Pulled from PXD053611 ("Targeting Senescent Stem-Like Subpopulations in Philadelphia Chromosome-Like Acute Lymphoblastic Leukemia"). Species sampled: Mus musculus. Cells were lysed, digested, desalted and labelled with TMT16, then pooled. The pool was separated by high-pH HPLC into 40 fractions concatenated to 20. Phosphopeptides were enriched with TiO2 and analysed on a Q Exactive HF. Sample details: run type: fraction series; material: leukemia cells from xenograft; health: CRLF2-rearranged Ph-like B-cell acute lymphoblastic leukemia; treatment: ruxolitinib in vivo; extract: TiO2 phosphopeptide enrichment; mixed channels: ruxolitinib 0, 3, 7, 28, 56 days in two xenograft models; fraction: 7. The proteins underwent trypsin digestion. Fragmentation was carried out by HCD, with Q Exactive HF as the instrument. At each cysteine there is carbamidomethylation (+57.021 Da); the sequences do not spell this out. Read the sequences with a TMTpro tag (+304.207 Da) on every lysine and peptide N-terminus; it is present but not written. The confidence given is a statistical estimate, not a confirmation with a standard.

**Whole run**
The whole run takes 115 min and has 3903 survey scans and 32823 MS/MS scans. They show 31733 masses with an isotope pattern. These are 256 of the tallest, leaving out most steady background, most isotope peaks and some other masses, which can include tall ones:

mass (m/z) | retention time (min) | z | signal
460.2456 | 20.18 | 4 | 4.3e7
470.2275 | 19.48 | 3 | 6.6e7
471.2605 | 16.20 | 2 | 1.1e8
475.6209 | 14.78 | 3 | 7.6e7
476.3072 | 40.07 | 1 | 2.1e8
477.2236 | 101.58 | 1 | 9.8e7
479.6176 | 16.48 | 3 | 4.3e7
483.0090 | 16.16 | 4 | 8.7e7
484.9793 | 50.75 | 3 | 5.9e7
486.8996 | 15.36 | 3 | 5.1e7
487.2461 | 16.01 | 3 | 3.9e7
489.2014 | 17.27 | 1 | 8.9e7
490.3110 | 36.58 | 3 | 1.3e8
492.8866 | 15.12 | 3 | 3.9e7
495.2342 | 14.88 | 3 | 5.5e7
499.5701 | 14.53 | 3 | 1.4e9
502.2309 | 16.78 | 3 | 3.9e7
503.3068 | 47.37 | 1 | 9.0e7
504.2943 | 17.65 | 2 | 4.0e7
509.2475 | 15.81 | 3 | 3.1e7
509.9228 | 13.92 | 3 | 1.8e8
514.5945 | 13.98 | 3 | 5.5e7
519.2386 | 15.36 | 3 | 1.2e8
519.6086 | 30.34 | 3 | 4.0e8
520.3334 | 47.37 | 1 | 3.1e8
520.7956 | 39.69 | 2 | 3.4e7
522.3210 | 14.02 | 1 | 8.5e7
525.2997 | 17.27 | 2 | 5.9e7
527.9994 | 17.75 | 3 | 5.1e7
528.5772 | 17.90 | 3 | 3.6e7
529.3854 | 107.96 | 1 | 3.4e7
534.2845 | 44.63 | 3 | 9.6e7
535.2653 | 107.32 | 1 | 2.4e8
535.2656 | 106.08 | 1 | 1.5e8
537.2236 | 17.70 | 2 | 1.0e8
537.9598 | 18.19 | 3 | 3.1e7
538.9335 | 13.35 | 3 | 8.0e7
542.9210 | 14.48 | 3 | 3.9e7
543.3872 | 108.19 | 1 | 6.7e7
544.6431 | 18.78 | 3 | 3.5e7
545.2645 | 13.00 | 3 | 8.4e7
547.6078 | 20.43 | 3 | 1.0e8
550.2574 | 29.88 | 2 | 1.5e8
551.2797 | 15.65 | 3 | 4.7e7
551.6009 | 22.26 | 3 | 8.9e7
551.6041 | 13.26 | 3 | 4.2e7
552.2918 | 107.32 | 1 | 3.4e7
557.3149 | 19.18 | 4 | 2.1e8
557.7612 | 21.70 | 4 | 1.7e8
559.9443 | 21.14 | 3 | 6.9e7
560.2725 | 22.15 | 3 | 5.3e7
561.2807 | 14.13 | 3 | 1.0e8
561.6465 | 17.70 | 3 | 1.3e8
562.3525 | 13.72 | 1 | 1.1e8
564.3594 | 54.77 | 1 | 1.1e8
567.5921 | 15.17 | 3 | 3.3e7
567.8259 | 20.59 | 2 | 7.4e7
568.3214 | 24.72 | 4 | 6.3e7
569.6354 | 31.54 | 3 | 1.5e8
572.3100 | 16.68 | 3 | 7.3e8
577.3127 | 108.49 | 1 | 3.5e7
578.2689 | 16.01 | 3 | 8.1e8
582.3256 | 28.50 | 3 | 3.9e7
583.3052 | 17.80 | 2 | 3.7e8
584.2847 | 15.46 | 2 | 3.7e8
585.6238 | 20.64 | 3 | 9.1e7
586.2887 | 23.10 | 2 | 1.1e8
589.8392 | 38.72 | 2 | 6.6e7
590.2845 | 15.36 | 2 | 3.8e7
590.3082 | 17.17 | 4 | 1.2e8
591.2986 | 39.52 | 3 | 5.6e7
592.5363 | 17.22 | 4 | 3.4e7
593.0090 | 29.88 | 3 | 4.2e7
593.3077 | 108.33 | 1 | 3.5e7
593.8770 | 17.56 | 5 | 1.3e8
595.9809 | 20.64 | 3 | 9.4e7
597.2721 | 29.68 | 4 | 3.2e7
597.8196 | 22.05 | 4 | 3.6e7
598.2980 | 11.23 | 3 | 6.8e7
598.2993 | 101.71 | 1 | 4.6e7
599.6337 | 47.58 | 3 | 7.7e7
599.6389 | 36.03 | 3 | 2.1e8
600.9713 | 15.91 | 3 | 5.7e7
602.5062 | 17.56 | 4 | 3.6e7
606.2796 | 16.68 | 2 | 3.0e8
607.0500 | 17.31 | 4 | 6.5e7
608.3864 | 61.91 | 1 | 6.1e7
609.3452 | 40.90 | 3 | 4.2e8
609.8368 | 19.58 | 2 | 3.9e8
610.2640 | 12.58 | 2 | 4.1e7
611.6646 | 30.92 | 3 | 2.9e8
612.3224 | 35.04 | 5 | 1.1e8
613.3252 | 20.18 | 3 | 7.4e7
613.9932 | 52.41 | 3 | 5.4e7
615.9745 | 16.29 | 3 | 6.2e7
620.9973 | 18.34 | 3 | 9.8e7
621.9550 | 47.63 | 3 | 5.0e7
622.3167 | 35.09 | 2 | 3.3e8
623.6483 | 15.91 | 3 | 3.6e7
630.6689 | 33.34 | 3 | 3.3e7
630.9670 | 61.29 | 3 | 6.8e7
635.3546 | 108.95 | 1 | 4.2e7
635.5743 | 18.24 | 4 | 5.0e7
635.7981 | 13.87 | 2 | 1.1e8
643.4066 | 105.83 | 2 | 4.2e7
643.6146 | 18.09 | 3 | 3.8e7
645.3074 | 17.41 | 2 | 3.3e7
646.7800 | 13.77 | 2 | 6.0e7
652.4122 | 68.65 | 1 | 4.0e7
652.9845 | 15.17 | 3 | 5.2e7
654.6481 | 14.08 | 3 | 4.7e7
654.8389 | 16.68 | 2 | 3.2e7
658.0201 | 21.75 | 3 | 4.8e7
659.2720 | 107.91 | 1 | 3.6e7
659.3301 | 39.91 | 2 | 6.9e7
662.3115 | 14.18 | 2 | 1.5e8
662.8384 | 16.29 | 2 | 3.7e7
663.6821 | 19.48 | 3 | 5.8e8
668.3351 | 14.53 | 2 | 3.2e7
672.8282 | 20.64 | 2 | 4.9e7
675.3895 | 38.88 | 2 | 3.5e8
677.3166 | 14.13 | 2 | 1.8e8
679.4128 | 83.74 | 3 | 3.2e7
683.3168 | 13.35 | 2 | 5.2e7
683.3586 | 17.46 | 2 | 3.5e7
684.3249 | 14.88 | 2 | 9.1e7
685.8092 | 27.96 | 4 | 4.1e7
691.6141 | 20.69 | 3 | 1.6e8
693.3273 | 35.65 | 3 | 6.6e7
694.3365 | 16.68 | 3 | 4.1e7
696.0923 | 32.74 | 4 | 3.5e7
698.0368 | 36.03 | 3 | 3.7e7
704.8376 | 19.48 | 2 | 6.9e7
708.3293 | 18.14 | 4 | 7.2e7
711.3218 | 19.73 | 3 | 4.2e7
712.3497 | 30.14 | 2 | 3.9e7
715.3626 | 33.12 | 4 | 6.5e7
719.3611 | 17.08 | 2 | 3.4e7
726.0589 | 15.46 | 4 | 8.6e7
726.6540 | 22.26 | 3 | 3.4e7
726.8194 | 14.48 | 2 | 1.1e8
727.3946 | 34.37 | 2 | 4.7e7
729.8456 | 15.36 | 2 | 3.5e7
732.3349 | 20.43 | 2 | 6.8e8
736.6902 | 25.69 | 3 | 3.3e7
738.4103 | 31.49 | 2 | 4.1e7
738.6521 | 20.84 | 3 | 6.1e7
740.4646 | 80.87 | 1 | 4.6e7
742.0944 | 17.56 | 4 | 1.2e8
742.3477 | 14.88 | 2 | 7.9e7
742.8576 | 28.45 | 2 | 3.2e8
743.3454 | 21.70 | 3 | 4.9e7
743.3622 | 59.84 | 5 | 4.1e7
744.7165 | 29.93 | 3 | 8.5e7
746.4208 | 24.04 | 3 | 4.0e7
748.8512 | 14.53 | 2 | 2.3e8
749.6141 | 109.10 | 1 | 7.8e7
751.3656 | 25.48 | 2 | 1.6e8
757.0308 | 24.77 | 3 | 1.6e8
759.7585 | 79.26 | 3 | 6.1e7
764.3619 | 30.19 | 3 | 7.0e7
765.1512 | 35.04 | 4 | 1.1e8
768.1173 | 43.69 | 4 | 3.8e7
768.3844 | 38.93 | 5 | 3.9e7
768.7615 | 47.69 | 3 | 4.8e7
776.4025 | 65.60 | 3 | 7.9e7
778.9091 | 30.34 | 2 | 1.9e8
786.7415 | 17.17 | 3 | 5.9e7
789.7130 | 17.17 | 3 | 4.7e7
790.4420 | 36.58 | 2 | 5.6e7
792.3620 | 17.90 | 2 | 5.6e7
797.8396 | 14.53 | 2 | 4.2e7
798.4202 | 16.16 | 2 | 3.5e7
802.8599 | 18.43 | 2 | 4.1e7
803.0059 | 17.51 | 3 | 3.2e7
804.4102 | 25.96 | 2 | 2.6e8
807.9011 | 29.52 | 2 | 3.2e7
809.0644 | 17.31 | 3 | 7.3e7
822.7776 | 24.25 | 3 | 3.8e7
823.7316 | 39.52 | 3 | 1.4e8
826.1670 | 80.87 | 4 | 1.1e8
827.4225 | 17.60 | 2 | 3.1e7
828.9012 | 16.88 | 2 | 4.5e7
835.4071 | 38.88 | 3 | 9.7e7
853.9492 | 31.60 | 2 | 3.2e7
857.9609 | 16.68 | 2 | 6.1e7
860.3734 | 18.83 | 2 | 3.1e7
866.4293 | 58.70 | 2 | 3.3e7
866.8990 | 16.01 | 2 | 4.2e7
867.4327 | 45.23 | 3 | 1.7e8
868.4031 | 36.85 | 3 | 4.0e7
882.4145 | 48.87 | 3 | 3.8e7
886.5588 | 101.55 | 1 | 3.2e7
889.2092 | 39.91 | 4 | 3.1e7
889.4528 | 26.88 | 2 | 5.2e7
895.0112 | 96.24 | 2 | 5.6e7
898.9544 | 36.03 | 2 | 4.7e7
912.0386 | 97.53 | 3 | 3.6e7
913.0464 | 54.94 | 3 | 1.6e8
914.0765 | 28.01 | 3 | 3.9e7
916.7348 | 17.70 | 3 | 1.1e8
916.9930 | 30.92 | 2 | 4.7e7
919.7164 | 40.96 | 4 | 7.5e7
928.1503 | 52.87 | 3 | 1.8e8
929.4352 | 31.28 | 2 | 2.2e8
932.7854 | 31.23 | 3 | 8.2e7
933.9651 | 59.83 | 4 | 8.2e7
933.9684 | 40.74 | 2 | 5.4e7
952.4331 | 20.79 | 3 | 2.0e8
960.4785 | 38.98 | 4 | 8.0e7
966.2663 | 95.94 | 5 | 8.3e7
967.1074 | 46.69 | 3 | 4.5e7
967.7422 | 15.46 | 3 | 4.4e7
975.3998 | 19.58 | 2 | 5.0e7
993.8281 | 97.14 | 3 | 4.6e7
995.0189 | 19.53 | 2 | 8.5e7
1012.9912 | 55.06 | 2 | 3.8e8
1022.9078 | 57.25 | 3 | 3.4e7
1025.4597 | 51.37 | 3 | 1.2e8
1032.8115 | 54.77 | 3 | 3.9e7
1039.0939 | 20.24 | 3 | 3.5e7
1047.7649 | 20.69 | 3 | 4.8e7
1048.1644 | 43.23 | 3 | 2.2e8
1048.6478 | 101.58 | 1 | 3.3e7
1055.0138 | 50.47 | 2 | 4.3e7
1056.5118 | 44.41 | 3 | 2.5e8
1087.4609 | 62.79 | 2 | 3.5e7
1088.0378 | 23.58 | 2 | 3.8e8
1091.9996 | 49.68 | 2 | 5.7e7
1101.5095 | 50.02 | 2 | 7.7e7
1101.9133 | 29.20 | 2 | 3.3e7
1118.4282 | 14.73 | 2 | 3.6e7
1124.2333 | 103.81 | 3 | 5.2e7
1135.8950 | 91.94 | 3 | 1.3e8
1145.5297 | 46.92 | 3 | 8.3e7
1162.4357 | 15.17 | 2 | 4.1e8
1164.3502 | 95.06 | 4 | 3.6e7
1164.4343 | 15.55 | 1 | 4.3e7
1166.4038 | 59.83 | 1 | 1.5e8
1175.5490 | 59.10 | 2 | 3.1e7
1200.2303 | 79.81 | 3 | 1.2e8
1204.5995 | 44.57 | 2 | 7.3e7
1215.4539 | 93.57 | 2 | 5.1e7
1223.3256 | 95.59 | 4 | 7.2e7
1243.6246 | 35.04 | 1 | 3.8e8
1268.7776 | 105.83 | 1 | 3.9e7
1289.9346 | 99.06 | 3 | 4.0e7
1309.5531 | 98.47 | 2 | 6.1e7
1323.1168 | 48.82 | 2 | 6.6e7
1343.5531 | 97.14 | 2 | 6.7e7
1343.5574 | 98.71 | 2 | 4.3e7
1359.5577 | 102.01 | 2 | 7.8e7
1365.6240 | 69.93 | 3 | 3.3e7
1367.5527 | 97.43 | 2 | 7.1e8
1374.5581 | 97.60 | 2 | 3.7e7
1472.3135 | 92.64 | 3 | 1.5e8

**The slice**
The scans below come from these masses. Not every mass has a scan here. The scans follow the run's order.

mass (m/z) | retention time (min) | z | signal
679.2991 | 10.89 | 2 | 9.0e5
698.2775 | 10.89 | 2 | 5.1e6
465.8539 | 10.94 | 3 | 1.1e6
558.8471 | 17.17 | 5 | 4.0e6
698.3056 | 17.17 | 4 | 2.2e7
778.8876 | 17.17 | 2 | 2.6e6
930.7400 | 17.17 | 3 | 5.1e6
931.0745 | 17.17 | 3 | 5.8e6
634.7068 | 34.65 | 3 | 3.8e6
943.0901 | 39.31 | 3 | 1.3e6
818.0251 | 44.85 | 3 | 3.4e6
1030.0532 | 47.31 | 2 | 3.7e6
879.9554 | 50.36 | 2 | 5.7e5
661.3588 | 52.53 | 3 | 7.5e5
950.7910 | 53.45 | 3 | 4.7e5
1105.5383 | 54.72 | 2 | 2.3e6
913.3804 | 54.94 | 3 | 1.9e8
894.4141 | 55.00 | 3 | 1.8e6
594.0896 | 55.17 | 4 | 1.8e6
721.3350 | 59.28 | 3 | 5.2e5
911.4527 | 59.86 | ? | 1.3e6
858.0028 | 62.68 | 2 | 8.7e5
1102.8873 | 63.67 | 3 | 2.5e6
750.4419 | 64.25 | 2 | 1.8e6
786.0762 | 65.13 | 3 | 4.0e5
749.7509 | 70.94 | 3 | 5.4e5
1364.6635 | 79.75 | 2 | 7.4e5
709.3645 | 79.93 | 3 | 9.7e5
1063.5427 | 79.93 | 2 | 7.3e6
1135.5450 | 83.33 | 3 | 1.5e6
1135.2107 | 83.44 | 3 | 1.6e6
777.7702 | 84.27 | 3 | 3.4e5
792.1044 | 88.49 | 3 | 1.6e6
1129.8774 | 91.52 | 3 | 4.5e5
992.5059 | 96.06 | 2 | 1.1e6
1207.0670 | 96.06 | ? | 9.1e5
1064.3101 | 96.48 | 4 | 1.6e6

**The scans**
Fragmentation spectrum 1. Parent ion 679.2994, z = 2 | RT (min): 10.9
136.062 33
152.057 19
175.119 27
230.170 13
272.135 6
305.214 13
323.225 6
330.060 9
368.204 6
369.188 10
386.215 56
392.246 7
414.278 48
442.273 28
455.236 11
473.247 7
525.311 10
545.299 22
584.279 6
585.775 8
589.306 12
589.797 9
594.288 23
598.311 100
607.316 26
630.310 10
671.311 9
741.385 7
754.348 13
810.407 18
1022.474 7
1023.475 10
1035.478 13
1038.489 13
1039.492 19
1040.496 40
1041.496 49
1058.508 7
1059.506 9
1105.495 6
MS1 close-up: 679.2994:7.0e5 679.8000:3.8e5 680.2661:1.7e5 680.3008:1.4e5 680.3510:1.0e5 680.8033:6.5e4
Peak annotations:
ion	m/z
y1	175.119
y2-17	272.135
cleaved tag	305.214
y3-18	368.204
y3-17	369.188
y3	386.215
a1	414.278
b1	442.273
y4-98	455.236
b2-64	525.311
y5-98	584.279
b2	589.306
precursor-98^2	630.310
y6-98	671.311
b4-64	741.385
Sequence: HM[Oxidation]SES[Phospho]PNR
Confidence in the match: 0.90
Also possible: HM[Oxidation]S[Phospho]ESPNR, 0.05
Positional isomers that this scan does not fully resolve.

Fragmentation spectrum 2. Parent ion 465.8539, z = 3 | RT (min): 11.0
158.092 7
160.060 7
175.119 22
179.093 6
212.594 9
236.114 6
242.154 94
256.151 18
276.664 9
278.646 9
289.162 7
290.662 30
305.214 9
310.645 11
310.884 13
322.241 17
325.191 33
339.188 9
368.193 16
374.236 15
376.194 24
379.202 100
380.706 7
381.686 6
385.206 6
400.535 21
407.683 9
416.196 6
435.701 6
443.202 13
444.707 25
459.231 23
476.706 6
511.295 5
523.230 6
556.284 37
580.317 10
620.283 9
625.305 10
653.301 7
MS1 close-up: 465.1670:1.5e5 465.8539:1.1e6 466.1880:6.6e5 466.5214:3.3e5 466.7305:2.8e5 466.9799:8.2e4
Peak annotations:
ion	m/z
y1-17	158.092
y1	175.119
b2-98^2	256.151
y5-64^2	278.646
y2	289.162
cleaved tag	305.214
y5^2	310.645
y3	376.194
y4-64	459.231
b2-98	511.295
y4	523.230
y5-64	556.284
y5	620.283
Sequence: S[Phospho]HS[Phospho]PM[Oxidation]SNR
Confidence in the match: 0.99
Also possible: n/a

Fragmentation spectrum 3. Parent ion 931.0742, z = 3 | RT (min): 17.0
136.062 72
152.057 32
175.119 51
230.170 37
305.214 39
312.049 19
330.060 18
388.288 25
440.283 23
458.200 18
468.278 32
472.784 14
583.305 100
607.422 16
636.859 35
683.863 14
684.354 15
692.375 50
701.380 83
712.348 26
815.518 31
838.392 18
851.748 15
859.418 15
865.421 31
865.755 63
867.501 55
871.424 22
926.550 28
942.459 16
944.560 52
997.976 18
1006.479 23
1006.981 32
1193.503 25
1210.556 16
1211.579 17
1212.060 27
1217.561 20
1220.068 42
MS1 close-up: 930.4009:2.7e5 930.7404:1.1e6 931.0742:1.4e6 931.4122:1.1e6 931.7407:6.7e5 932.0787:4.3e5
Peak annotations:
ion	m/z
y1	175.119
cleaved tag	305.214
a1	440.283
int(DEGR)	458.200
b1	468.278
y5^2	472.784
b2	583.305
y2	607.422
y8^2	636.859
a3	684.354
y9-18^2	692.375
y9^2	701.380
b3	712.348
y4	815.518
b5-98	838.392
y5-18	926.550
y5	944.560
Sequence: YDEGS[Phospho]GGS[Phospho]GDEGRDEAHKR picked at isotope +1
Confidence in the match: 0.98
Also possible: n/a

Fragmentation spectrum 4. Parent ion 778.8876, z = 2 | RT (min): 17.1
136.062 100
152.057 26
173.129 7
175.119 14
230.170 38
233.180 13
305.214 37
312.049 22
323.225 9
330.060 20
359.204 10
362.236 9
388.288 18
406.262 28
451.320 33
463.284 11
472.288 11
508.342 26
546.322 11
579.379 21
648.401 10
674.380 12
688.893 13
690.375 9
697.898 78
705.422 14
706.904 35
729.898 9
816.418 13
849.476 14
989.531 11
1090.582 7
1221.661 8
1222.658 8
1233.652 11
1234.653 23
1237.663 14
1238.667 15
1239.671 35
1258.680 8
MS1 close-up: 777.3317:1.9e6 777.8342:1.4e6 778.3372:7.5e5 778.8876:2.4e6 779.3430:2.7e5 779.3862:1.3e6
Peak annotations:
ion	m/z
cleaved tag	305.214
b1	406.262
y1	451.320
b2	463.284
y2	508.342
b3-64	546.322
y3	579.379
y4-98	648.401
b5-64	690.375
y5-98	705.422
precursor-98^2	729.898
y7-98	849.476
Sequence: TGM[Oxidation]GSGS[Phospho]AGK
Confidence in the match: 0.95
Also possible: n/a

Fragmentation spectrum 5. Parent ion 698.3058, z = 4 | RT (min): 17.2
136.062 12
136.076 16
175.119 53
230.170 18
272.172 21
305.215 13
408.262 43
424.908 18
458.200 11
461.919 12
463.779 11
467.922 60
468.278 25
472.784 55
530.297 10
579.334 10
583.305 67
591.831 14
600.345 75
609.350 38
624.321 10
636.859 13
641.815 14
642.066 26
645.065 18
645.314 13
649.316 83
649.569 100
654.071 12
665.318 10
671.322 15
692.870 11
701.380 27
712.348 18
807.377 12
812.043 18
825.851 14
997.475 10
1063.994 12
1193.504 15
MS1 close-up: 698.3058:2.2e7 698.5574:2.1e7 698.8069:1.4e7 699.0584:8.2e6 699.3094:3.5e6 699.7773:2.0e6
Peak annotations:
ion	m/z
immonium Y	136.076
y1	175.119
cleaved tag	305.215
y4^2	408.262
y8^3	424.908
int(DEGR)	458.200
y5-18^2	463.779
y9^3	467.922
b1	468.278
y5^2	472.784
y6^2	530.297
b2	583.305
y8^2	636.859
y9-17^2	692.870
y9^2	701.380
b3	712.348
Sequence: YDEGS[Phospho]GGS[Phospho]GDEGRDEAHKR
Confidence in the match: 0.99
Also possible: n/a

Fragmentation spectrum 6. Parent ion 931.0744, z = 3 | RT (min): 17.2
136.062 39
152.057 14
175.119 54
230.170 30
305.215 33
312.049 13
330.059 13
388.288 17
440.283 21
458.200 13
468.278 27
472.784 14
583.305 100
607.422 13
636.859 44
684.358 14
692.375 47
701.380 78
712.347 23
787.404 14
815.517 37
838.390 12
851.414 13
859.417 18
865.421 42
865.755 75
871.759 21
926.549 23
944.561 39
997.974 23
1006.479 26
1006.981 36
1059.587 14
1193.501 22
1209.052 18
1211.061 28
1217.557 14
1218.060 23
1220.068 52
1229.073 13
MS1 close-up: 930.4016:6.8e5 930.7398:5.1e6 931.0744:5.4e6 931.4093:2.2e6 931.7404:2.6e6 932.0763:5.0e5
Peak annotations:
ion	m/z
y1	175.119
cleaved tag	305.215
a1	440.283
int(DEGR)	458.200
b1	468.278
y5^2	472.784
b2	583.305
y2	607.422
y8^2	636.859
a3	684.358
y9-18^2	692.375
y9^2	701.380
b3	712.347
y11^2	787.404
y4	815.517
b5-98	838.390
y5-18	926.549
y5	944.561
y6	1059.587
Sequence: YDEGS[Phospho]GGS[Phospho]GDEGRDEAHKR picked at isotope +1
Confidence in the match: 0.99
Also possible: n/a

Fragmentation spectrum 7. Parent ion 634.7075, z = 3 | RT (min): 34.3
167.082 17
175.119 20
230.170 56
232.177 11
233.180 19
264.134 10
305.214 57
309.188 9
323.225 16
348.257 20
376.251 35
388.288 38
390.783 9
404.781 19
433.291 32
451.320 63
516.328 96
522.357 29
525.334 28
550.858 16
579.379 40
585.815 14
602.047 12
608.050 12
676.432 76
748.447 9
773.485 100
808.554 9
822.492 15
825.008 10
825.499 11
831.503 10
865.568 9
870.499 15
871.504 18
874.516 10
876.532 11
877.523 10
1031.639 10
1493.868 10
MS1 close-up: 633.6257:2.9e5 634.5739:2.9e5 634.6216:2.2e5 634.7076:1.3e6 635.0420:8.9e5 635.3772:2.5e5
Peak annotations:
ion	m/z
cleaved tag	305.214
a1	348.257
b1	376.251
b2^2	404.781
b3^2	433.291
y1	451.320
b5-98^2	516.328
y2	522.357
y3	579.379
precursor-98^3	602.047
y4	676.432
y5	773.485
b2	808.554
b3	865.568
Sequence: AKGPS[Phospho]PPGAK
Confidence in the match: 0.99
Also possible: n/a

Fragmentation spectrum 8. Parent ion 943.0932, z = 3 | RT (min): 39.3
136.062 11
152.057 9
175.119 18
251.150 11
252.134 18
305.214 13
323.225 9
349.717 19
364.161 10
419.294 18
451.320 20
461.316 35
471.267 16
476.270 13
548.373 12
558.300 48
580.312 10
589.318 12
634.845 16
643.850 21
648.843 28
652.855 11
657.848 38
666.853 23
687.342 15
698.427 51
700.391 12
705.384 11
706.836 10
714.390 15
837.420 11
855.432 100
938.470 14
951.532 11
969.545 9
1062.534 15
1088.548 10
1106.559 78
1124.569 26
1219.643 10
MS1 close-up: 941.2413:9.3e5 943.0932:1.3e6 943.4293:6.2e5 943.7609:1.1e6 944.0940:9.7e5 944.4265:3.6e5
Peak annotations:
ion	m/z
y1	175.119
int(HL)	251.150
cleaved tag	305.214
b4-98^2	349.717
int(PEH)	364.161
b1	461.316
y4	471.267
y5	558.300
y6	687.342
b4-98	698.427
b10-98^2	706.836
y8-18	837.420
y8	855.432
y9-98	938.470
y11-98	1106.559
y12-98	1219.643
Sequence: RPAS[Phospho]PSS[Phospho]PEHLPAT[Phospho]PAESPAQR
Confidence in the match: 0.55
Also possible: RPAS[Phospho]PS[Phospho]SPEHLPAT[Phospho]PAESPAQR, 0.35
Positional isomers that this scan does not fully resolve.

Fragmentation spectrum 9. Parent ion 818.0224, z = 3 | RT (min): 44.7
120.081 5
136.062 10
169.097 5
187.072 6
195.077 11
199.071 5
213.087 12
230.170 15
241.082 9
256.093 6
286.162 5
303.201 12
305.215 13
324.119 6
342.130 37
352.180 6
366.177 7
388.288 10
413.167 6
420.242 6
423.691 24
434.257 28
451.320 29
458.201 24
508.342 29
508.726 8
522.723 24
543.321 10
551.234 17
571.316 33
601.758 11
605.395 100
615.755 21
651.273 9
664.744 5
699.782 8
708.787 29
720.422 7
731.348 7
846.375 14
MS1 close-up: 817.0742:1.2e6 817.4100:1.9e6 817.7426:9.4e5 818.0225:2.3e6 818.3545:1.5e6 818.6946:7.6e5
Peak annotations:
ion	m/z
immonium F	120.081
int(EG)	187.072
int(DP)	213.087
b2^2	286.162
y3^2	303.201
cleaved tag	305.215
b3^2	366.177
b4^2	423.691
b1	434.257
y1	451.320
b5-98^2	458.201
y2	508.342
b6-98^2	522.723
a2	543.321
b7-98^2	551.234
b2	571.316
y3	605.395
b8-98^2	615.755
b9-98^2	651.273
b8^2	664.744
b10-98^2	708.787
y4	720.422
b3	731.348
b4	846.375
Sequence: EHCDS[Phospho]EGEADAFDPGK
Confidence in the match: 0.90
Also possible: n/a

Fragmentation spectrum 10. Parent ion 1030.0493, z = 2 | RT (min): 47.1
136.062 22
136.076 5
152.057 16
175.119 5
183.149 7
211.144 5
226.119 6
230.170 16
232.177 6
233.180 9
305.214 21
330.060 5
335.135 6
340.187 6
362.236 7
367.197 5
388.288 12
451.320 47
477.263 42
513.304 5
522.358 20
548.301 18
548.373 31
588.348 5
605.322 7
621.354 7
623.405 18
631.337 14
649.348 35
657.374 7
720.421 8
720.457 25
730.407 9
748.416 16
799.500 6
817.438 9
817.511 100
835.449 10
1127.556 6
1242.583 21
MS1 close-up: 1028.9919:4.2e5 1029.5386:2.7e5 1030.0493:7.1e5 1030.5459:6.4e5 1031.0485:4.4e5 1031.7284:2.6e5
Peak annotations:
ion	m/z
immonium Y	136.076
cleaved tag	305.214
b1	362.236
int(PPTA)	367.197
y1	451.320
b2	477.263
y2	522.358
b3	548.301
a4	621.354
y3	623.405
b4-18	631.337
b4	649.348
a5	720.421
y4	720.457
b5-18	730.407
b5	748.416
y5-18	799.500
b6-18	817.438
y5	817.511
b6	835.449
b8	1127.556
b9	1242.583
Sequence: GDATVSYEDPPTAK
Confidence in the match: 0.99
Also possible: n/a

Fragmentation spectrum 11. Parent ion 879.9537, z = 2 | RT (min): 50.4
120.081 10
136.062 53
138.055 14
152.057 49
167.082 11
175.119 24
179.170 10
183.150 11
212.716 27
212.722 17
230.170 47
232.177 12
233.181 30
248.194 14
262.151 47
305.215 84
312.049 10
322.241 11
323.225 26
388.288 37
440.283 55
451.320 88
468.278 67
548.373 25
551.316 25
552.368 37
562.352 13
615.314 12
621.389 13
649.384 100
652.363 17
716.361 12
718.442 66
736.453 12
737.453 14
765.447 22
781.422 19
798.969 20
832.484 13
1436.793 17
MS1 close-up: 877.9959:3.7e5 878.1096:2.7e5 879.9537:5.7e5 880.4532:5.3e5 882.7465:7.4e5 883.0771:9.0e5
Peak annotations:
ion	m/z
cleaved tag	305.215
a1	440.283
y1	451.320
b1	468.278
b2-64	551.316
y2	552.368
b2	615.314
y3-98	621.389
b3-64	652.363
b3	716.361
y4-98	718.442
b4-64	765.447
y5-98	832.484
Sequence: YM[Oxidation]TLNPS[Phospho]TK
Confidence in the match: 0.98
Also possible: n/a

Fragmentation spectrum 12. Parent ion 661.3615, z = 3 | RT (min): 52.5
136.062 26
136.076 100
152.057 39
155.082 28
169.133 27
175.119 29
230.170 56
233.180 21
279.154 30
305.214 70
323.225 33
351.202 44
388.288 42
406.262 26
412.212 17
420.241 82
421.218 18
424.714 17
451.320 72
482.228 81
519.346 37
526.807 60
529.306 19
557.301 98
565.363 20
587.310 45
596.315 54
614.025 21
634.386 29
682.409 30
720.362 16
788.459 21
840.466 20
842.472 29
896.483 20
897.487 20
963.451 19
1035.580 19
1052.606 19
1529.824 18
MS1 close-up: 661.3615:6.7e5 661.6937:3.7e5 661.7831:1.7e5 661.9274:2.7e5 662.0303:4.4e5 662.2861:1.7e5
Peak annotations:
ion	m/z
immonium Y	136.076
cleaved tag	305.214
b1	406.262
y1	451.320
b2	519.346
b6^2	526.807
y2	565.363
y3-98	634.386
b3	682.409
b6-17	1035.580
b6	1052.606
Sequence: TIYVRDPTS[Phospho]NK
Confidence in the match: 0.95
Also possible: n/a

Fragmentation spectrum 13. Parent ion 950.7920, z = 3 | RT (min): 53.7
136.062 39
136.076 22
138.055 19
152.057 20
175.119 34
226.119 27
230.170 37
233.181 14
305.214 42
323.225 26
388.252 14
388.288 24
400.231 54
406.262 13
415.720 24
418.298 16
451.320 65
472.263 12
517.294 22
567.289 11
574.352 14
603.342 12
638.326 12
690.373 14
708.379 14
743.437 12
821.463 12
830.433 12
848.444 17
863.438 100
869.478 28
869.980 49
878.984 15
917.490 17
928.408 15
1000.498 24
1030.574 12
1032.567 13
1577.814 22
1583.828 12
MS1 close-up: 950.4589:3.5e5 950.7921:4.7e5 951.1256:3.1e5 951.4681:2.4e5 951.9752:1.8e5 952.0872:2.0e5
Peak annotations:
ion	m/z
immonium Y	136.076
y1	175.119
cleaved tag	305.214
b1	406.262
b2-17	517.294
y5	567.289
b3-98	603.342
y6	638.326
b4-98	690.373
b6-98	848.444
y8	863.438
b6-18	928.408
y9	1000.498
b8-98	1032.567
Sequence: TQS[Phospho]SASLAASYAAQQHPQAAASYR picked at isotope +1
Confidence in the match: 0.55
Also possible: TQSS[Phospho]ASLAASYAAQQHPQAAASYR picked at isotope +1, 0.20; TQSSAS[Phospho]LAASYAAQQHPQAAASYR picked at isotope +1, 0.10
Positional isomers that this scan does not fully resolve.

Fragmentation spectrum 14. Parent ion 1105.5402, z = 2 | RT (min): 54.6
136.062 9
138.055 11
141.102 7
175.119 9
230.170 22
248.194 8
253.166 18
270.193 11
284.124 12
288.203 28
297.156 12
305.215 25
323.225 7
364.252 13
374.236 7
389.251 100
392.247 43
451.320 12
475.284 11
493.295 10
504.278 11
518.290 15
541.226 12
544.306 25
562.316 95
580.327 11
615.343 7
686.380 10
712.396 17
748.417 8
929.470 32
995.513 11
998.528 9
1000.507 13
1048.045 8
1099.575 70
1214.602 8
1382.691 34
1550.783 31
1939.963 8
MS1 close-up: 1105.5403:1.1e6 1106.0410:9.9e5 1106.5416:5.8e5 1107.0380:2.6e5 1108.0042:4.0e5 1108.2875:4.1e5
Peak annotations:
ion	m/z
int(LR)	270.193
int(PAD)	284.124
int(PAQ)	297.156
cleaved tag	305.215
a1	364.252
y3	389.251
b1	392.247
b2-18	475.284
b2	493.295
y4	504.278
int(PAQED)	541.226
b3-98	562.316
y8	929.470
y9	1000.507
y10	1099.575
y11	1214.602
y13	1382.691
y15	1550.783
Sequence: STS[Phospho]PAPADVAPAQEDLRT
Confidence in the match: 0.99
Also possible: n/a

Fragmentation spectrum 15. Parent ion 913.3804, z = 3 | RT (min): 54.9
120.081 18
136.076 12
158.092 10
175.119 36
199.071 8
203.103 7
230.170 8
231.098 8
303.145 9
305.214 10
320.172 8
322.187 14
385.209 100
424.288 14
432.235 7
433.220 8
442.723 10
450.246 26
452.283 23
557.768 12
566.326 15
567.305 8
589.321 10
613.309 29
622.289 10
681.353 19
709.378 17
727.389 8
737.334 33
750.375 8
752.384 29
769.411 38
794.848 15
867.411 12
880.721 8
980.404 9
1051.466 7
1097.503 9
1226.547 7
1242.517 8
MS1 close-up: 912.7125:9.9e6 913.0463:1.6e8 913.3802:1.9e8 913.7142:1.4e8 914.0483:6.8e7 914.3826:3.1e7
Peak annotations:
ion	m/z
immonium F	120.081
y1-17	158.092
y1	175.119
cleaved tag	305.214
y2	322.187
int(QFR)	432.235
y11-98^2	737.334
y12-98^2	794.848
b6	1051.466
Sequence: EQENMDDT[Phospho]NS[Phospho]EQQFRVFR picked at isotope +1
Confidence in the match: 0.60
Also possible: n/a

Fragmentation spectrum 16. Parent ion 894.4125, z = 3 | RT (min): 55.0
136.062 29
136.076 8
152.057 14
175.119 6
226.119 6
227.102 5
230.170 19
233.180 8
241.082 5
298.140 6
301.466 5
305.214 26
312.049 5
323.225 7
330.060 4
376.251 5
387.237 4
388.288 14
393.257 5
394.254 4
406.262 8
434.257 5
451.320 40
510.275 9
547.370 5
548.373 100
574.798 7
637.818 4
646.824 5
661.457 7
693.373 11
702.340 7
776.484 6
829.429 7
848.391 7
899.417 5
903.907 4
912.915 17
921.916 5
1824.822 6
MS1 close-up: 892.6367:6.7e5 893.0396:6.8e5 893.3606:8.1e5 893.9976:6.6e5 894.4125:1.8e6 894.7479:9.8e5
Peak annotations:
ion	m/z
immonium Y	136.076
cleaved tag	305.214
y4-17^2	387.237
b1	406.262
y1	451.320
b7-98^2	510.275
y2	548.373
b8-98^2	574.798
b10-98^2	646.824
y3	661.457
b4	693.373
Sequence: TASETRS[Phospho]EGSEY[Phospho]EEIPK
Confidence in the match: 0.60
Also possible: TASET[Phospho]RSEGSEY[Phospho]EEIPK, 0.25
Positional isomers that this scan does not fully resolve.

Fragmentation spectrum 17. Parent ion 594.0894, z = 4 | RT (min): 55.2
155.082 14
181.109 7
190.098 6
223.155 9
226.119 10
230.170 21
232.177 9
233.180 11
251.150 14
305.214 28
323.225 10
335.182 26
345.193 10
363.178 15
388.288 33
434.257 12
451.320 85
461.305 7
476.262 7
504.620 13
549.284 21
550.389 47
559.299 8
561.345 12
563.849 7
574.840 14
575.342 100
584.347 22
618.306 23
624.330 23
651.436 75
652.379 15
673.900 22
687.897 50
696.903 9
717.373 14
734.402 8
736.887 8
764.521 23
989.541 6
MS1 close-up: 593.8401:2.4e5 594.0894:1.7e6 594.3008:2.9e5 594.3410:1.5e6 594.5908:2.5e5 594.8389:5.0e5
Peak annotations:
ion	m/z
int(PG)	155.082
int(HL-28)	223.155
int(PGA)	226.119
int(HL)	251.150
cleaved tag	305.214
int(PGAH)	363.178
b1	434.257
y1	451.320
int(PGAHL)	476.262
b2	549.284
y2	550.389
y8^2	563.849
b5-98^2	575.342
b3-98	618.306
b5^2	624.330
y3	651.436
b7-98^2	652.379
b8-98^2	687.897
b4-98	717.373
b8^2	736.887
y4	764.521
Sequence: EDS[Phospho]VKPGAHLTVK
Confidence in the match: 0.99
Also possible: n/a

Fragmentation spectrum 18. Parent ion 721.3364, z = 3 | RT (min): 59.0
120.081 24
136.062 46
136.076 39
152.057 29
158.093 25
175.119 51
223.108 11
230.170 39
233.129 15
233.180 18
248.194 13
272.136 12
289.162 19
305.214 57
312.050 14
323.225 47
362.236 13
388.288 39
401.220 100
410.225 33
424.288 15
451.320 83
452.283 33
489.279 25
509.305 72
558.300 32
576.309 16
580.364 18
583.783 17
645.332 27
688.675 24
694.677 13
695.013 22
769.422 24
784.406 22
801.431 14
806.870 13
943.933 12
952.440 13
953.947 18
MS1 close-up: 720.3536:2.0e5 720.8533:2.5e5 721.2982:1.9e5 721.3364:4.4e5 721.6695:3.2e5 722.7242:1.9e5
Peak annotations:
ion	m/z
immonium F	120.081
immonium Y	136.076
y1-17	158.093
y1	175.119
y3-17	272.136
y3	289.162
cleaved tag	305.214
y8-98^2	401.220
a1	424.288
b1	452.283
y5	489.279
b2	509.305
y6-18	558.300
y6	576.309
y11-98^2	583.783
precursor-98^3	688.675
b4	769.422
y8-98	801.431
y15-98^2	806.870
Sequence: FGPYESYDS[Phospho]RSSLGGR
Confidence in the match: 0.65
Also possible: FGPYESYDSRS[Phospho]SLGGR, 0.25
Positional isomers that this scan does not fully resolve.

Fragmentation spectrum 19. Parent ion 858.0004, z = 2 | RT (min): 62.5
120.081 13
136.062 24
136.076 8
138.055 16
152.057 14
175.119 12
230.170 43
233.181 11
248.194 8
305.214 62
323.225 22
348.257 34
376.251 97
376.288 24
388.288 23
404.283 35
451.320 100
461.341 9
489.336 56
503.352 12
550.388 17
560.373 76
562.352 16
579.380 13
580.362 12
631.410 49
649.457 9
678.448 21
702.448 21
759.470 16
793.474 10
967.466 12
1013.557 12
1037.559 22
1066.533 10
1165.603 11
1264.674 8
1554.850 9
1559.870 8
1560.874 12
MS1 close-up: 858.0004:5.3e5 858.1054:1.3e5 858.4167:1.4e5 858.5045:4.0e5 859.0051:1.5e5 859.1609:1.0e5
Peak annotations:
ion	m/z
cleaved tag	305.214
a1	376.288
b1	404.283
y1	451.320
b2	503.352
y2	550.388
b3	560.373
y3	649.457
b6	967.466
b7	1066.533
b8	1165.603
b9	1264.674
Sequence: VVGCSCVVVK
Confidence in the match: 0.85
Also possible: n/a

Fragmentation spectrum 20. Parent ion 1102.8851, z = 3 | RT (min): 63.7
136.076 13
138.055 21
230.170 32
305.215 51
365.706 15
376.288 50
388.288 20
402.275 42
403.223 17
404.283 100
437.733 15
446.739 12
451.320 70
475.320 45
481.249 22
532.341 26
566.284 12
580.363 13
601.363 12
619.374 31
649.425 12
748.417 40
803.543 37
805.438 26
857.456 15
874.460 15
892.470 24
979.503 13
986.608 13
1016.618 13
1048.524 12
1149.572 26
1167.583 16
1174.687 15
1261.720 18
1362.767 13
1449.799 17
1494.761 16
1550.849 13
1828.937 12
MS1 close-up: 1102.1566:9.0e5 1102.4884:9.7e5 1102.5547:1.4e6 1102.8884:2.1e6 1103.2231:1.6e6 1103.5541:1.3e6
Peak annotations:
ion	m/z
immonium Y	136.076
cleaved tag	305.215
a1	376.288
y4^2	402.275
b1	404.283
y1	451.320
b2	475.320
b3	532.341
b4-18	601.363
b4	619.374
b5	748.417
y4	803.543
b6	805.438
y14-98^2	857.456
b7-18	874.460
b7	892.470
b8	979.503
y7-98	986.608
b9-18	1048.524
b10-18	1149.572
b10	1167.583
y9-98	1174.687
y10-98	1261.720
y11-98	1362.767
y12-98	1449.799
b13	1494.761
y13-98	1550.849
y15-98	1828.937
Sequence: VAGSEGSSSTLVDYTSTSSTGGS[Phospho]PVRK picked at isotope +1
Confidence in the match: 0.98
Also possible: n/a

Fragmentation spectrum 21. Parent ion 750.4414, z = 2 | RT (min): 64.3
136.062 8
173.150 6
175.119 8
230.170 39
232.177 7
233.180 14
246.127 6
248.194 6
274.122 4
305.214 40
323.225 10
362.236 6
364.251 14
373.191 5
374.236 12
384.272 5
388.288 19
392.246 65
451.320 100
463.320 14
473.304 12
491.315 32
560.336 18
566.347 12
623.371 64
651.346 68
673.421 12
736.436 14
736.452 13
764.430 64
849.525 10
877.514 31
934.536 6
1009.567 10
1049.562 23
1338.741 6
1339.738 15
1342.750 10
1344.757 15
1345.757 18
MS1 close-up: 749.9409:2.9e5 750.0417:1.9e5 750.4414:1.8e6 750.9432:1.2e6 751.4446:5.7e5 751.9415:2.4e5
Peak annotations:
ion	m/z
int(CL-28)	246.127
int(CL)	274.122
cleaved tag	305.214
a1	364.251
int(VCL)	373.191
b1	392.246
y1	451.320
a2	463.320
b2-18	473.304
b2	491.315
y2	566.347
y3	623.371
b3	651.346
a4	736.436
y4	736.452
b4	764.430
a5	849.525
b5	877.514
b6	934.536
y6	1009.567
b7	1049.562
Sequence: SVCLIGDK
Confidence in the match: 0.99
Also possible: n/a

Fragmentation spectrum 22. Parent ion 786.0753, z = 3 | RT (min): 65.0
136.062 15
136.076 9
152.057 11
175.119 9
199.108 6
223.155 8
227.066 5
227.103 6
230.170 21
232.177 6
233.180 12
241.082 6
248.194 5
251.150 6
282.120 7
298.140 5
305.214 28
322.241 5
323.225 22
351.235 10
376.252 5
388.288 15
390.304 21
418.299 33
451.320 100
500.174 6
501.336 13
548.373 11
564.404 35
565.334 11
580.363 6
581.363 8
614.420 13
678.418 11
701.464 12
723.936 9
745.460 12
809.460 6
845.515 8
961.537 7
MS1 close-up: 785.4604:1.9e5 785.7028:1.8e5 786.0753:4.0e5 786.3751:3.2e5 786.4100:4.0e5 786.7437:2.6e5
Peak annotations:
ion	m/z
int(HI-28)	223.155
int(HI)	251.150
int(GSH)	282.120
cleaved tag	305.214
y3^2	351.235
a1	390.304
b1	418.299
y1	451.320
b2-64	501.336
y2	564.404
b2	565.334
b3-64	614.420
b3	678.418
y3	701.464
b4-64	745.460
b4	809.460
y5	845.515
b6-64	961.537
Sequence: IM[Oxidation]IMTDQDQDGSHIK
Confidence in the match: 0.99
Also possible: n/a

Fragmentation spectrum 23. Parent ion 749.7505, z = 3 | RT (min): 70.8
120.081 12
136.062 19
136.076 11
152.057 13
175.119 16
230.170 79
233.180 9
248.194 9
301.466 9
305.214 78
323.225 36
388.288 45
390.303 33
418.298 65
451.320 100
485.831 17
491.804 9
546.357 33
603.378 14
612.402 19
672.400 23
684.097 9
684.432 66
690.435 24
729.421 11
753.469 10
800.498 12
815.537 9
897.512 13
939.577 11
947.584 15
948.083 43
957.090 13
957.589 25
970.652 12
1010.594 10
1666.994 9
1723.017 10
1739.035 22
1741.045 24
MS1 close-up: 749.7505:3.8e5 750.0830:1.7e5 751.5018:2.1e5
Peak annotations:
ion	m/z
cleaved tag	305.214
a1	390.303
b1	418.298
y1	451.320
y3^2	485.831
b2	546.357
b3	603.378
y6-98^2	612.402
b4-98	672.400
b5-98	729.421
y3	970.652
Sequence: LQGS[Phospho]GVS[Phospho]LASKK
Confidence in the match: 0.99
Also possible: n/a

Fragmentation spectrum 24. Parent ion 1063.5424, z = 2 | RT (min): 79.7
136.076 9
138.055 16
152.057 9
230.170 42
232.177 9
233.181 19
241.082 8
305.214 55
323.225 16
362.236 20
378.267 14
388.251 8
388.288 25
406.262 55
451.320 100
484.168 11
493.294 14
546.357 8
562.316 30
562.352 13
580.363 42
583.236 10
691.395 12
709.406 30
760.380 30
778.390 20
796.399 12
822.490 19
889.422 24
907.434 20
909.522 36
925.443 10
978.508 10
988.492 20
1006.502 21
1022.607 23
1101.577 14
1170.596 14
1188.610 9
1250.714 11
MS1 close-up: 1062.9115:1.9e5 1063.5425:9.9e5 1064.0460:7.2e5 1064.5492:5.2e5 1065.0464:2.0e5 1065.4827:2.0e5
Peak annotations:
ion	m/z
cleaved tag	305.214
a1	378.267
b1	406.262
y1	451.320
b2	493.294
b3-98	562.316
y2-18	562.352
y2	580.363
y3-18	691.395
y3	709.406
b5-98	778.390
y4	822.490
b6-98	907.434
y5	909.522
b7-98	1006.502
y6	1022.607
y8	1250.714
Sequence: TSS[Phospho]TDEVLSLEEK
Confidence in the match: 0.85
Also possible: TSST[Phospho]DEVLSLEEK, 0.15
Positional isomers that this scan does not fully resolve.

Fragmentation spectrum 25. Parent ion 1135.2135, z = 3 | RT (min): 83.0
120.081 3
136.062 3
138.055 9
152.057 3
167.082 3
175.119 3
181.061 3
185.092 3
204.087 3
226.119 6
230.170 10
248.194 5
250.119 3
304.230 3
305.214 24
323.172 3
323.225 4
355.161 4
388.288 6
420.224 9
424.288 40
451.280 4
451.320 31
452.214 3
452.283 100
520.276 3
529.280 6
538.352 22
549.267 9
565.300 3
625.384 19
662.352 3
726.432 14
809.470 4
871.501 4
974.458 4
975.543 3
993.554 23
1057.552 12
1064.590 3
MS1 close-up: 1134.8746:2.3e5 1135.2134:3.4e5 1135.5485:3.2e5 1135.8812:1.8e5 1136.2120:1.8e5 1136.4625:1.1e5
Peak annotations:
ion	m/z
immonium F	120.081
int(PS-18)	167.082
int(PS)	185.092
int(PQ)	226.119
cleaved tag	305.214
int(PPQ)	323.172
int(PQE)	355.161
int(PPPQ)	420.224
a1	424.288
y1	451.320
int(PPQE)	452.214
b1	452.283
y7-18^2	520.276
y7^2	529.280
y2	538.352
int(PPPQE)	549.267
int(PPQEL)	565.300
y3	625.384
int(PPPQEL)	662.352
y4	726.432
y5-64	809.470
b5	871.501
y7-64	993.554
y7	1057.552
y8-64	1064.590
Sequence: FPPPQELSQDSFGSQAS[Phospho]SAPSM[Oxidation]TSSK picked at isotope +1
Confidence in the match: 0.20
Also possible: FPPPQELSQDSFGSQASS[Phospho]APSM[Oxidation]TSSK picked at isotope +1, 0.20; FPPPQELS[Phospho]QDSFGSQASSAPSM[Oxidation]TSSK picked at isotope +1, 0.20; FPPPQELSQDS[Phospho]FGSQASSAPSM[Oxidation]TSSK picked at isotope +1, 0.15
Positional isomers that this scan does not fully resolve.

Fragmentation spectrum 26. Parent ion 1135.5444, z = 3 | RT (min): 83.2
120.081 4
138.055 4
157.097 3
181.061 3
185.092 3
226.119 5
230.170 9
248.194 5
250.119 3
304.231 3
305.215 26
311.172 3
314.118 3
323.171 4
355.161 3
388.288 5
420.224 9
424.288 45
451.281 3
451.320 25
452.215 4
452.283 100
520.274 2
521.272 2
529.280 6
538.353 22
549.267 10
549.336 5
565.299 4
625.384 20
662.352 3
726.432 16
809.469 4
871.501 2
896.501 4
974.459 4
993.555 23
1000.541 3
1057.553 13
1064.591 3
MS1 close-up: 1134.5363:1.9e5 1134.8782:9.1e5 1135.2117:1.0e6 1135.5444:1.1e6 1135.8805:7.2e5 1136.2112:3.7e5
Peak annotations:
ion	m/z
immonium F	120.081
int(PS-28)	157.097
int(PS)	185.092
int(PQ)	226.119
cleaved tag	305.215
int(PPQ)	323.171
int(PQE)	355.161
int(PPPQ)	420.224
a1	424.288
y1	451.320
int(PPQE)	452.215
b1	452.283
y7-18^2	520.274
y7^2	529.280
y2	538.353
int(PPPQE)	549.267
b2	549.336
int(PPQEL)	565.299
y3	625.384
int(PPPQEL)	662.352
y4	726.432
y5-64	809.469
b5	871.501
y6-64	896.501
y7-64	993.555
b6	1000.541
y7	1057.553
y8-64	1064.591
Sequence: FPPPQELS[Phospho]QDSFGSQASSAPSM[Oxidation]TSSK picked at isotope +2
Confidence in the match: 0.20
Also possible: FPPPQELSQDSFGSQAS[Phospho]SAPSM[Oxidation]TSSK picked at isotope +2, 0.20; FPPPQELSQDSFGSQASS[Phospho]APSM[Oxidation]TSSK picked at isotope +2, 0.20; FPPPQELSQDS[Phospho]FGSQASSAPSM[Oxidation]TSSK picked at isotope +2, 0.15
Positional isomers that this scan does not fully resolve.

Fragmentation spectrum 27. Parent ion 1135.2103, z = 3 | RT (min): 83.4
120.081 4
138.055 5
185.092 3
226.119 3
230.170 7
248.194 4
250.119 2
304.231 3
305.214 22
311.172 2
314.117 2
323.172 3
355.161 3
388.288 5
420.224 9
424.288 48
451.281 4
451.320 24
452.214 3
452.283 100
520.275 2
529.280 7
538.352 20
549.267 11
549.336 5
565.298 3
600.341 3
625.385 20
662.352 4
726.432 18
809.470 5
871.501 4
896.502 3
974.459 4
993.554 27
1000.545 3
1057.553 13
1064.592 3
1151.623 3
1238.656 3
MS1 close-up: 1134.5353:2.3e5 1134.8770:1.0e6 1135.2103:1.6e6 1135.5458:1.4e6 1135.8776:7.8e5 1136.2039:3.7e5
Peak annotations:
ion	m/z
immonium F	120.081
int(PS)	185.092
int(PQ)	226.119
cleaved tag	305.214
int(PPQ)	323.172
int(PQE)	355.161
int(PPPQ)	420.224
a1	424.288
y1	451.320
int(PPQE)	452.214
b1	452.283
y7-18^2	520.275
y7^2	529.280
y2	538.352
int(PPPQE)	549.267
b2	549.336
int(PPQEL)	565.298
y3	625.385
int(PPPQEL)	662.352
y4	726.432
y5-64	809.470
b5	871.501
y6-64	896.502
y7-64	993.554
b6	1000.545
y7	1057.553
y8-64	1064.592
y9-64	1151.623
y10-64	1238.656
Sequence: FPPPQELS[Phospho]QDSFGSQASSAPSM[Oxidation]TSSK picked at isotope +1
Confidence in the match: 0.20
Also possible: FPPPQELSQDSFGSQAS[Phospho]SAPSM[Oxidation]TSSK picked at isotope +1, 0.20; FPPPQELSQDSFGSQASS[Phospho]APSM[Oxidation]TSSK picked at isotope +1, 0.20; FPPPQELSQDS[Phospho]FGSQASSAPSM[Oxidation]TSSK picked at isotope +1, 0.15
Positional isomers that this scan does not fully resolve.

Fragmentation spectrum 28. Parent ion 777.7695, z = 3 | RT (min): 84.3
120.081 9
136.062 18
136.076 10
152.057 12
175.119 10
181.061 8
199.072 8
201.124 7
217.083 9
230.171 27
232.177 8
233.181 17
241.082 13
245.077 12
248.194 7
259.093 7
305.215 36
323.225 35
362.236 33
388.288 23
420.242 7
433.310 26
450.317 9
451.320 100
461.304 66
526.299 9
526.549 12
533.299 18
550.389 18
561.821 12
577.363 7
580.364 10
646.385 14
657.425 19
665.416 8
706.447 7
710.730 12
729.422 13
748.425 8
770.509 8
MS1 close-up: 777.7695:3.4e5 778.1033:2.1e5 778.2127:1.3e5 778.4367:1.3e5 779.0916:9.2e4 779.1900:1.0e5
Peak annotations:
ion	m/z
cleaved tag	305.215
b1	362.236
a2	433.310
y1	451.320
b2	461.304
y3-98	577.363
b4	657.425
b5	770.509
Sequence: GVPVISVKTS[Phospho]GS[Phospho]K
Confidence in the match: 0.35
Also possible: GVPVIS[Phospho]VKTSGS[Phospho]K, 0.35; GVPVISVKT[Phospho]SGS[Phospho]K, 0.15; GVPVIS[Phospho]VKTS[Phospho]GSK, 0.10
Positional isomers that this scan does not fully resolve.

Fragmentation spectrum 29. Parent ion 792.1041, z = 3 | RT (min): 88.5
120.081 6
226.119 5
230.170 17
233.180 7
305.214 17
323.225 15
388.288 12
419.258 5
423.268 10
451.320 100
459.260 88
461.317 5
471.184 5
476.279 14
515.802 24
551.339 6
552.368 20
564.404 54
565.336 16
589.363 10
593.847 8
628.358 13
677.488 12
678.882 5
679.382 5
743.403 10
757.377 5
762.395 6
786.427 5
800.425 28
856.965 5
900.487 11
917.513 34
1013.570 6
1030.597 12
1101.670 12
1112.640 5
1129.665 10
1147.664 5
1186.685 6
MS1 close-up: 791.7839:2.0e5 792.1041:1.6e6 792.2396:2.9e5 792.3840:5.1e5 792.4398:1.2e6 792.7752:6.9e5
Peak annotations:
ion	m/z
cleaved tag	305.214
y1	451.320
b5^2	459.260
b1	461.317
b6^2	515.802
y2	564.404
b7^2	565.336
b8^2	593.847
b9-98^2	628.358
y3	677.488
b10-98^2	678.882
b10-98^2 13C	679.382
b11-98^2	743.403
precursor-17^3	786.427
b12-98^2	800.425
b13-98^2	856.965
b5-17	900.487
b5	917.513
b6-17	1013.570
b6	1030.597
a7	1101.670
b7-17	1112.640
b7	1129.665
y8-98	1147.664
b8	1186.685
Sequence: RLNNDLVGS[Phospho]TENLLK
Confidence in the match: 0.95
Also possible: RLNNDLVGST[Phospho]ENLLK, 0.05
Positional isomers that this scan does not fully resolve.

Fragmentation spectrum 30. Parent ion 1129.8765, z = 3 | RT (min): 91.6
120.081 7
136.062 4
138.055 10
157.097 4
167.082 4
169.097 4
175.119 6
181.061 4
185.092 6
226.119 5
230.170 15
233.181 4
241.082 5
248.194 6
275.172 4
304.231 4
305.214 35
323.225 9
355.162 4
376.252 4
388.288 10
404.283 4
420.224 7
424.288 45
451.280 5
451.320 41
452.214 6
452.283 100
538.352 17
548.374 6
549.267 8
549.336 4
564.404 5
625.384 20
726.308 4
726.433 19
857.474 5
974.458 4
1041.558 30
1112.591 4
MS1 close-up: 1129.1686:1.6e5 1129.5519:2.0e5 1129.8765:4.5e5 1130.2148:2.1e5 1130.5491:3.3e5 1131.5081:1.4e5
Peak annotations:
ion	m/z
immonium F	120.081
int(PS-28)	157.097
int(PS-18)	167.082
int(AP)	169.097
int(PS)	185.092
int(PQ)	226.119
cleaved tag	305.214
int(PQE)	355.162
int(PPPQ)	420.224
a1	424.288
y1	451.320
int(PPQE)	452.214
b1	452.283
y2	538.352
int(PPPQE)	549.267
b2	549.336
y3	625.384
y4	726.433
y5	857.474
y7	1041.558
y8	1112.591
Sequence: FPPPQELS[Phospho]QDSFGSQASSAPSMTSSK picked at isotope +1
Confidence in the match: 0.25
Also possible: FPPPQELSQDSFGSQASS[Phospho]APSMTSSK picked at isotope +1, 0.15; FPPPQELSQDS[Phospho]FGSQASSAPSMTSSK picked at isotope +1, 0.15; FPPPQELSQDSFGSQAS[Phospho]SAPSMTSSK picked at isotope +1, 0.15
Positional isomers that this scan does not fully resolve.

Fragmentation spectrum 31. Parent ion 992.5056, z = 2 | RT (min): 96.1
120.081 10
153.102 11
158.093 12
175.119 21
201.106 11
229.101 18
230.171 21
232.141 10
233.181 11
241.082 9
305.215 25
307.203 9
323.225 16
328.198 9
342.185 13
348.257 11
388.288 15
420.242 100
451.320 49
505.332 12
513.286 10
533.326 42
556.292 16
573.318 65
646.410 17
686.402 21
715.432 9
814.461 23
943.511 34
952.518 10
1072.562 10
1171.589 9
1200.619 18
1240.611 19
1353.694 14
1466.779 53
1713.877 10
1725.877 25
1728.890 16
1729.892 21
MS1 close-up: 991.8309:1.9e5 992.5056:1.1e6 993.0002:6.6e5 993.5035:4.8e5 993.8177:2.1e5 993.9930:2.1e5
Peak annotations:
ion	m/z
immonium F	120.081
y1-17	158.093
y1	175.119
cleaved tag	305.215
y5-17	556.292
y5	573.318
b11-98	1466.779
Sequence: RHRHS[Phospho]PTGPPGFPR picked at isotope +1
Confidence in the match: 0.30
Also possible: RHRHSPT[Phospho]GPPGFPR picked at isotope +1, 0.25; AAVGS[Phospho]RSQGAAAAAAAGGR, 0.10

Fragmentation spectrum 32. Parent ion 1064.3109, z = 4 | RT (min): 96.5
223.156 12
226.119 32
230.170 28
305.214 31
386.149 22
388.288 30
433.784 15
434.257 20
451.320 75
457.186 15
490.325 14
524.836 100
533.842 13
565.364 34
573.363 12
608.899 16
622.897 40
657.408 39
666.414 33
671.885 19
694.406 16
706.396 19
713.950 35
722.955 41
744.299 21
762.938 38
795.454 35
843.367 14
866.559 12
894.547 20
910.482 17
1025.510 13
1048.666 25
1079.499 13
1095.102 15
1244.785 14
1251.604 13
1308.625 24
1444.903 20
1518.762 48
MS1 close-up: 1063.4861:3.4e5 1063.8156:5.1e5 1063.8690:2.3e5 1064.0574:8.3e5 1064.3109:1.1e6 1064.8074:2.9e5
Peak annotations:
ion	m/z
int(PQ)	226.119
cleaved tag	305.214
int(PQC)	386.149
b2^2	433.784
b1	434.257
y1	451.320
int(PQCA)	457.186
b3^2	490.325
b4-98^2	524.836
y2	565.364
b5-98^2	573.363
b6-98^2	622.897
b7-98^2	666.414
b6^2	671.885
y3	694.406
b7-18^2	706.396
b8-98^2	722.955
b8-18^2	762.938
y4	795.454
b2	866.559
y5	910.482
y6	1025.510
b4-98	1048.666
b6-98	1244.785
y8	1251.604
y9	1308.625
b8-98	1444.903
y11	1518.762
Sequence: EKIS[Phospho]PVSLPQCATGEVVHIPIGPEDDTENK picked at isotope +2
Confidence in the match: 0.98
Also possible: n/a

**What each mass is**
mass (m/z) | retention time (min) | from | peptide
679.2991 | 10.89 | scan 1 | HM[Oxidation]SES[Phospho]PNR (site uncertain)
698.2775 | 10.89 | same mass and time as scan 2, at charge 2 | S[Phospho]HS[Phospho]PM[Oxidation]SNR
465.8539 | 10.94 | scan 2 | S[Phospho]HS[Phospho]PM[Oxidation]SNR
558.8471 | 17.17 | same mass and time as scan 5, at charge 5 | YDEGS[Phospho]GGS[Phospho]GDEGRDEAHKR
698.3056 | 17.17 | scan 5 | YDEGS[Phospho]GGS[Phospho]GDEGRDEAHKR
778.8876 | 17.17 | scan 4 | TGM[Oxidation]GSGS[Phospho]AGK
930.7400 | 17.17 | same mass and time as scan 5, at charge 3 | YDEGS[Phospho]GGS[Phospho]GDEGRDEAHKR
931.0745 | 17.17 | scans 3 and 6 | YDEGS[Phospho]GGS[Phospho]GDEGRDEAHKR picked at isotope +1
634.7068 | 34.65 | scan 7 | AKGPS[Phospho]PPGAK
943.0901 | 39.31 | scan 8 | RPAS[Phospho]PSS[Phospho]PEHLPAT[Phospho]PAESPAQR (site uncertain)
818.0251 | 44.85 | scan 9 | EHCDS[Phospho]EGEADAFDPGK
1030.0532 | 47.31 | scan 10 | GDATVSYEDPPTAK
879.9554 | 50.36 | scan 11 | YM[Oxidation]TLNPS[Phospho]TK
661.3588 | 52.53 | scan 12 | TIYVRDPTS[Phospho]NK
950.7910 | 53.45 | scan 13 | TQS[Phospho]SASLAASYAAQQHPQAAASYR picked at isotope +1 (site uncertain)
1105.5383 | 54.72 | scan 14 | STS[Phospho]PAPADVAPAQEDLRT
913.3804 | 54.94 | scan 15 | EQENMDDT[Phospho]NS[Phospho]EQQFRVFR picked at isotope +1 (uncertain)
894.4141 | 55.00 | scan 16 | TASETRS[Phospho]EGSEY[Phospho]EEIPK (site uncertain)
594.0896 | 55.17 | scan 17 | EDS[Phospho]VKPGAHLTVK
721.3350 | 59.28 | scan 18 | FGPYESYDS[Phospho]RSSLGGR (site uncertain)
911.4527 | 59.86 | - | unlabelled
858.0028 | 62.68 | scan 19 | VVGCSCVVVK
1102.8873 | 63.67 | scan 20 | VAGSEGSSSTLVDYTSTSSTGGS[Phospho]PVRK picked at isotope +1
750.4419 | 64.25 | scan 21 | SVCLIGDK
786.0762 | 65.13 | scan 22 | IM[Oxidation]IMTDQDQDGSHIK
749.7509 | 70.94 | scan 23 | LQGS[Phospho]GVS[Phospho]LASKK
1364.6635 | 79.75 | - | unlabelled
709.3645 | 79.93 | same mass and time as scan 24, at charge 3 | TSS[Phospho]TDEVLSLEEK (site uncertain)
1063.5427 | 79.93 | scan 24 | TSS[Phospho]TDEVLSLEEK (site uncertain)
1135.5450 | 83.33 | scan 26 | FPPPQELS[Phospho]QDSFGSQASSAPSM[Oxidation]TSSK picked at isotope +2 (only a guess)
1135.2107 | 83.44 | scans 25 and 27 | FPPPQELS[Phospho]QDSFGSQASSAPSM[Oxidation]TSSK picked at isotope +1 (only a guess)
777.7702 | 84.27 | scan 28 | GVPVISVKTS[Phospho]GS[Phospho]K (site uncertain)
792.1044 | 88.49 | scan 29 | RLNNDLVGS[Phospho]TENLLK (site uncertain)
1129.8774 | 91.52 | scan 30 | FPPPQELS[Phospho]QDSFGSQASSAPSMTSSK picked at isotope +1 (only a guess)
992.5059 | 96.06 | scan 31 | RHRHS[Phospho]PTGPPGFPR picked at isotope +1 (only a guess)
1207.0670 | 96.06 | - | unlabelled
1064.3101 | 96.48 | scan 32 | EKIS[Phospho]PVSLPQCATGEVVHIPIGPEDDTENK picked at isotope +2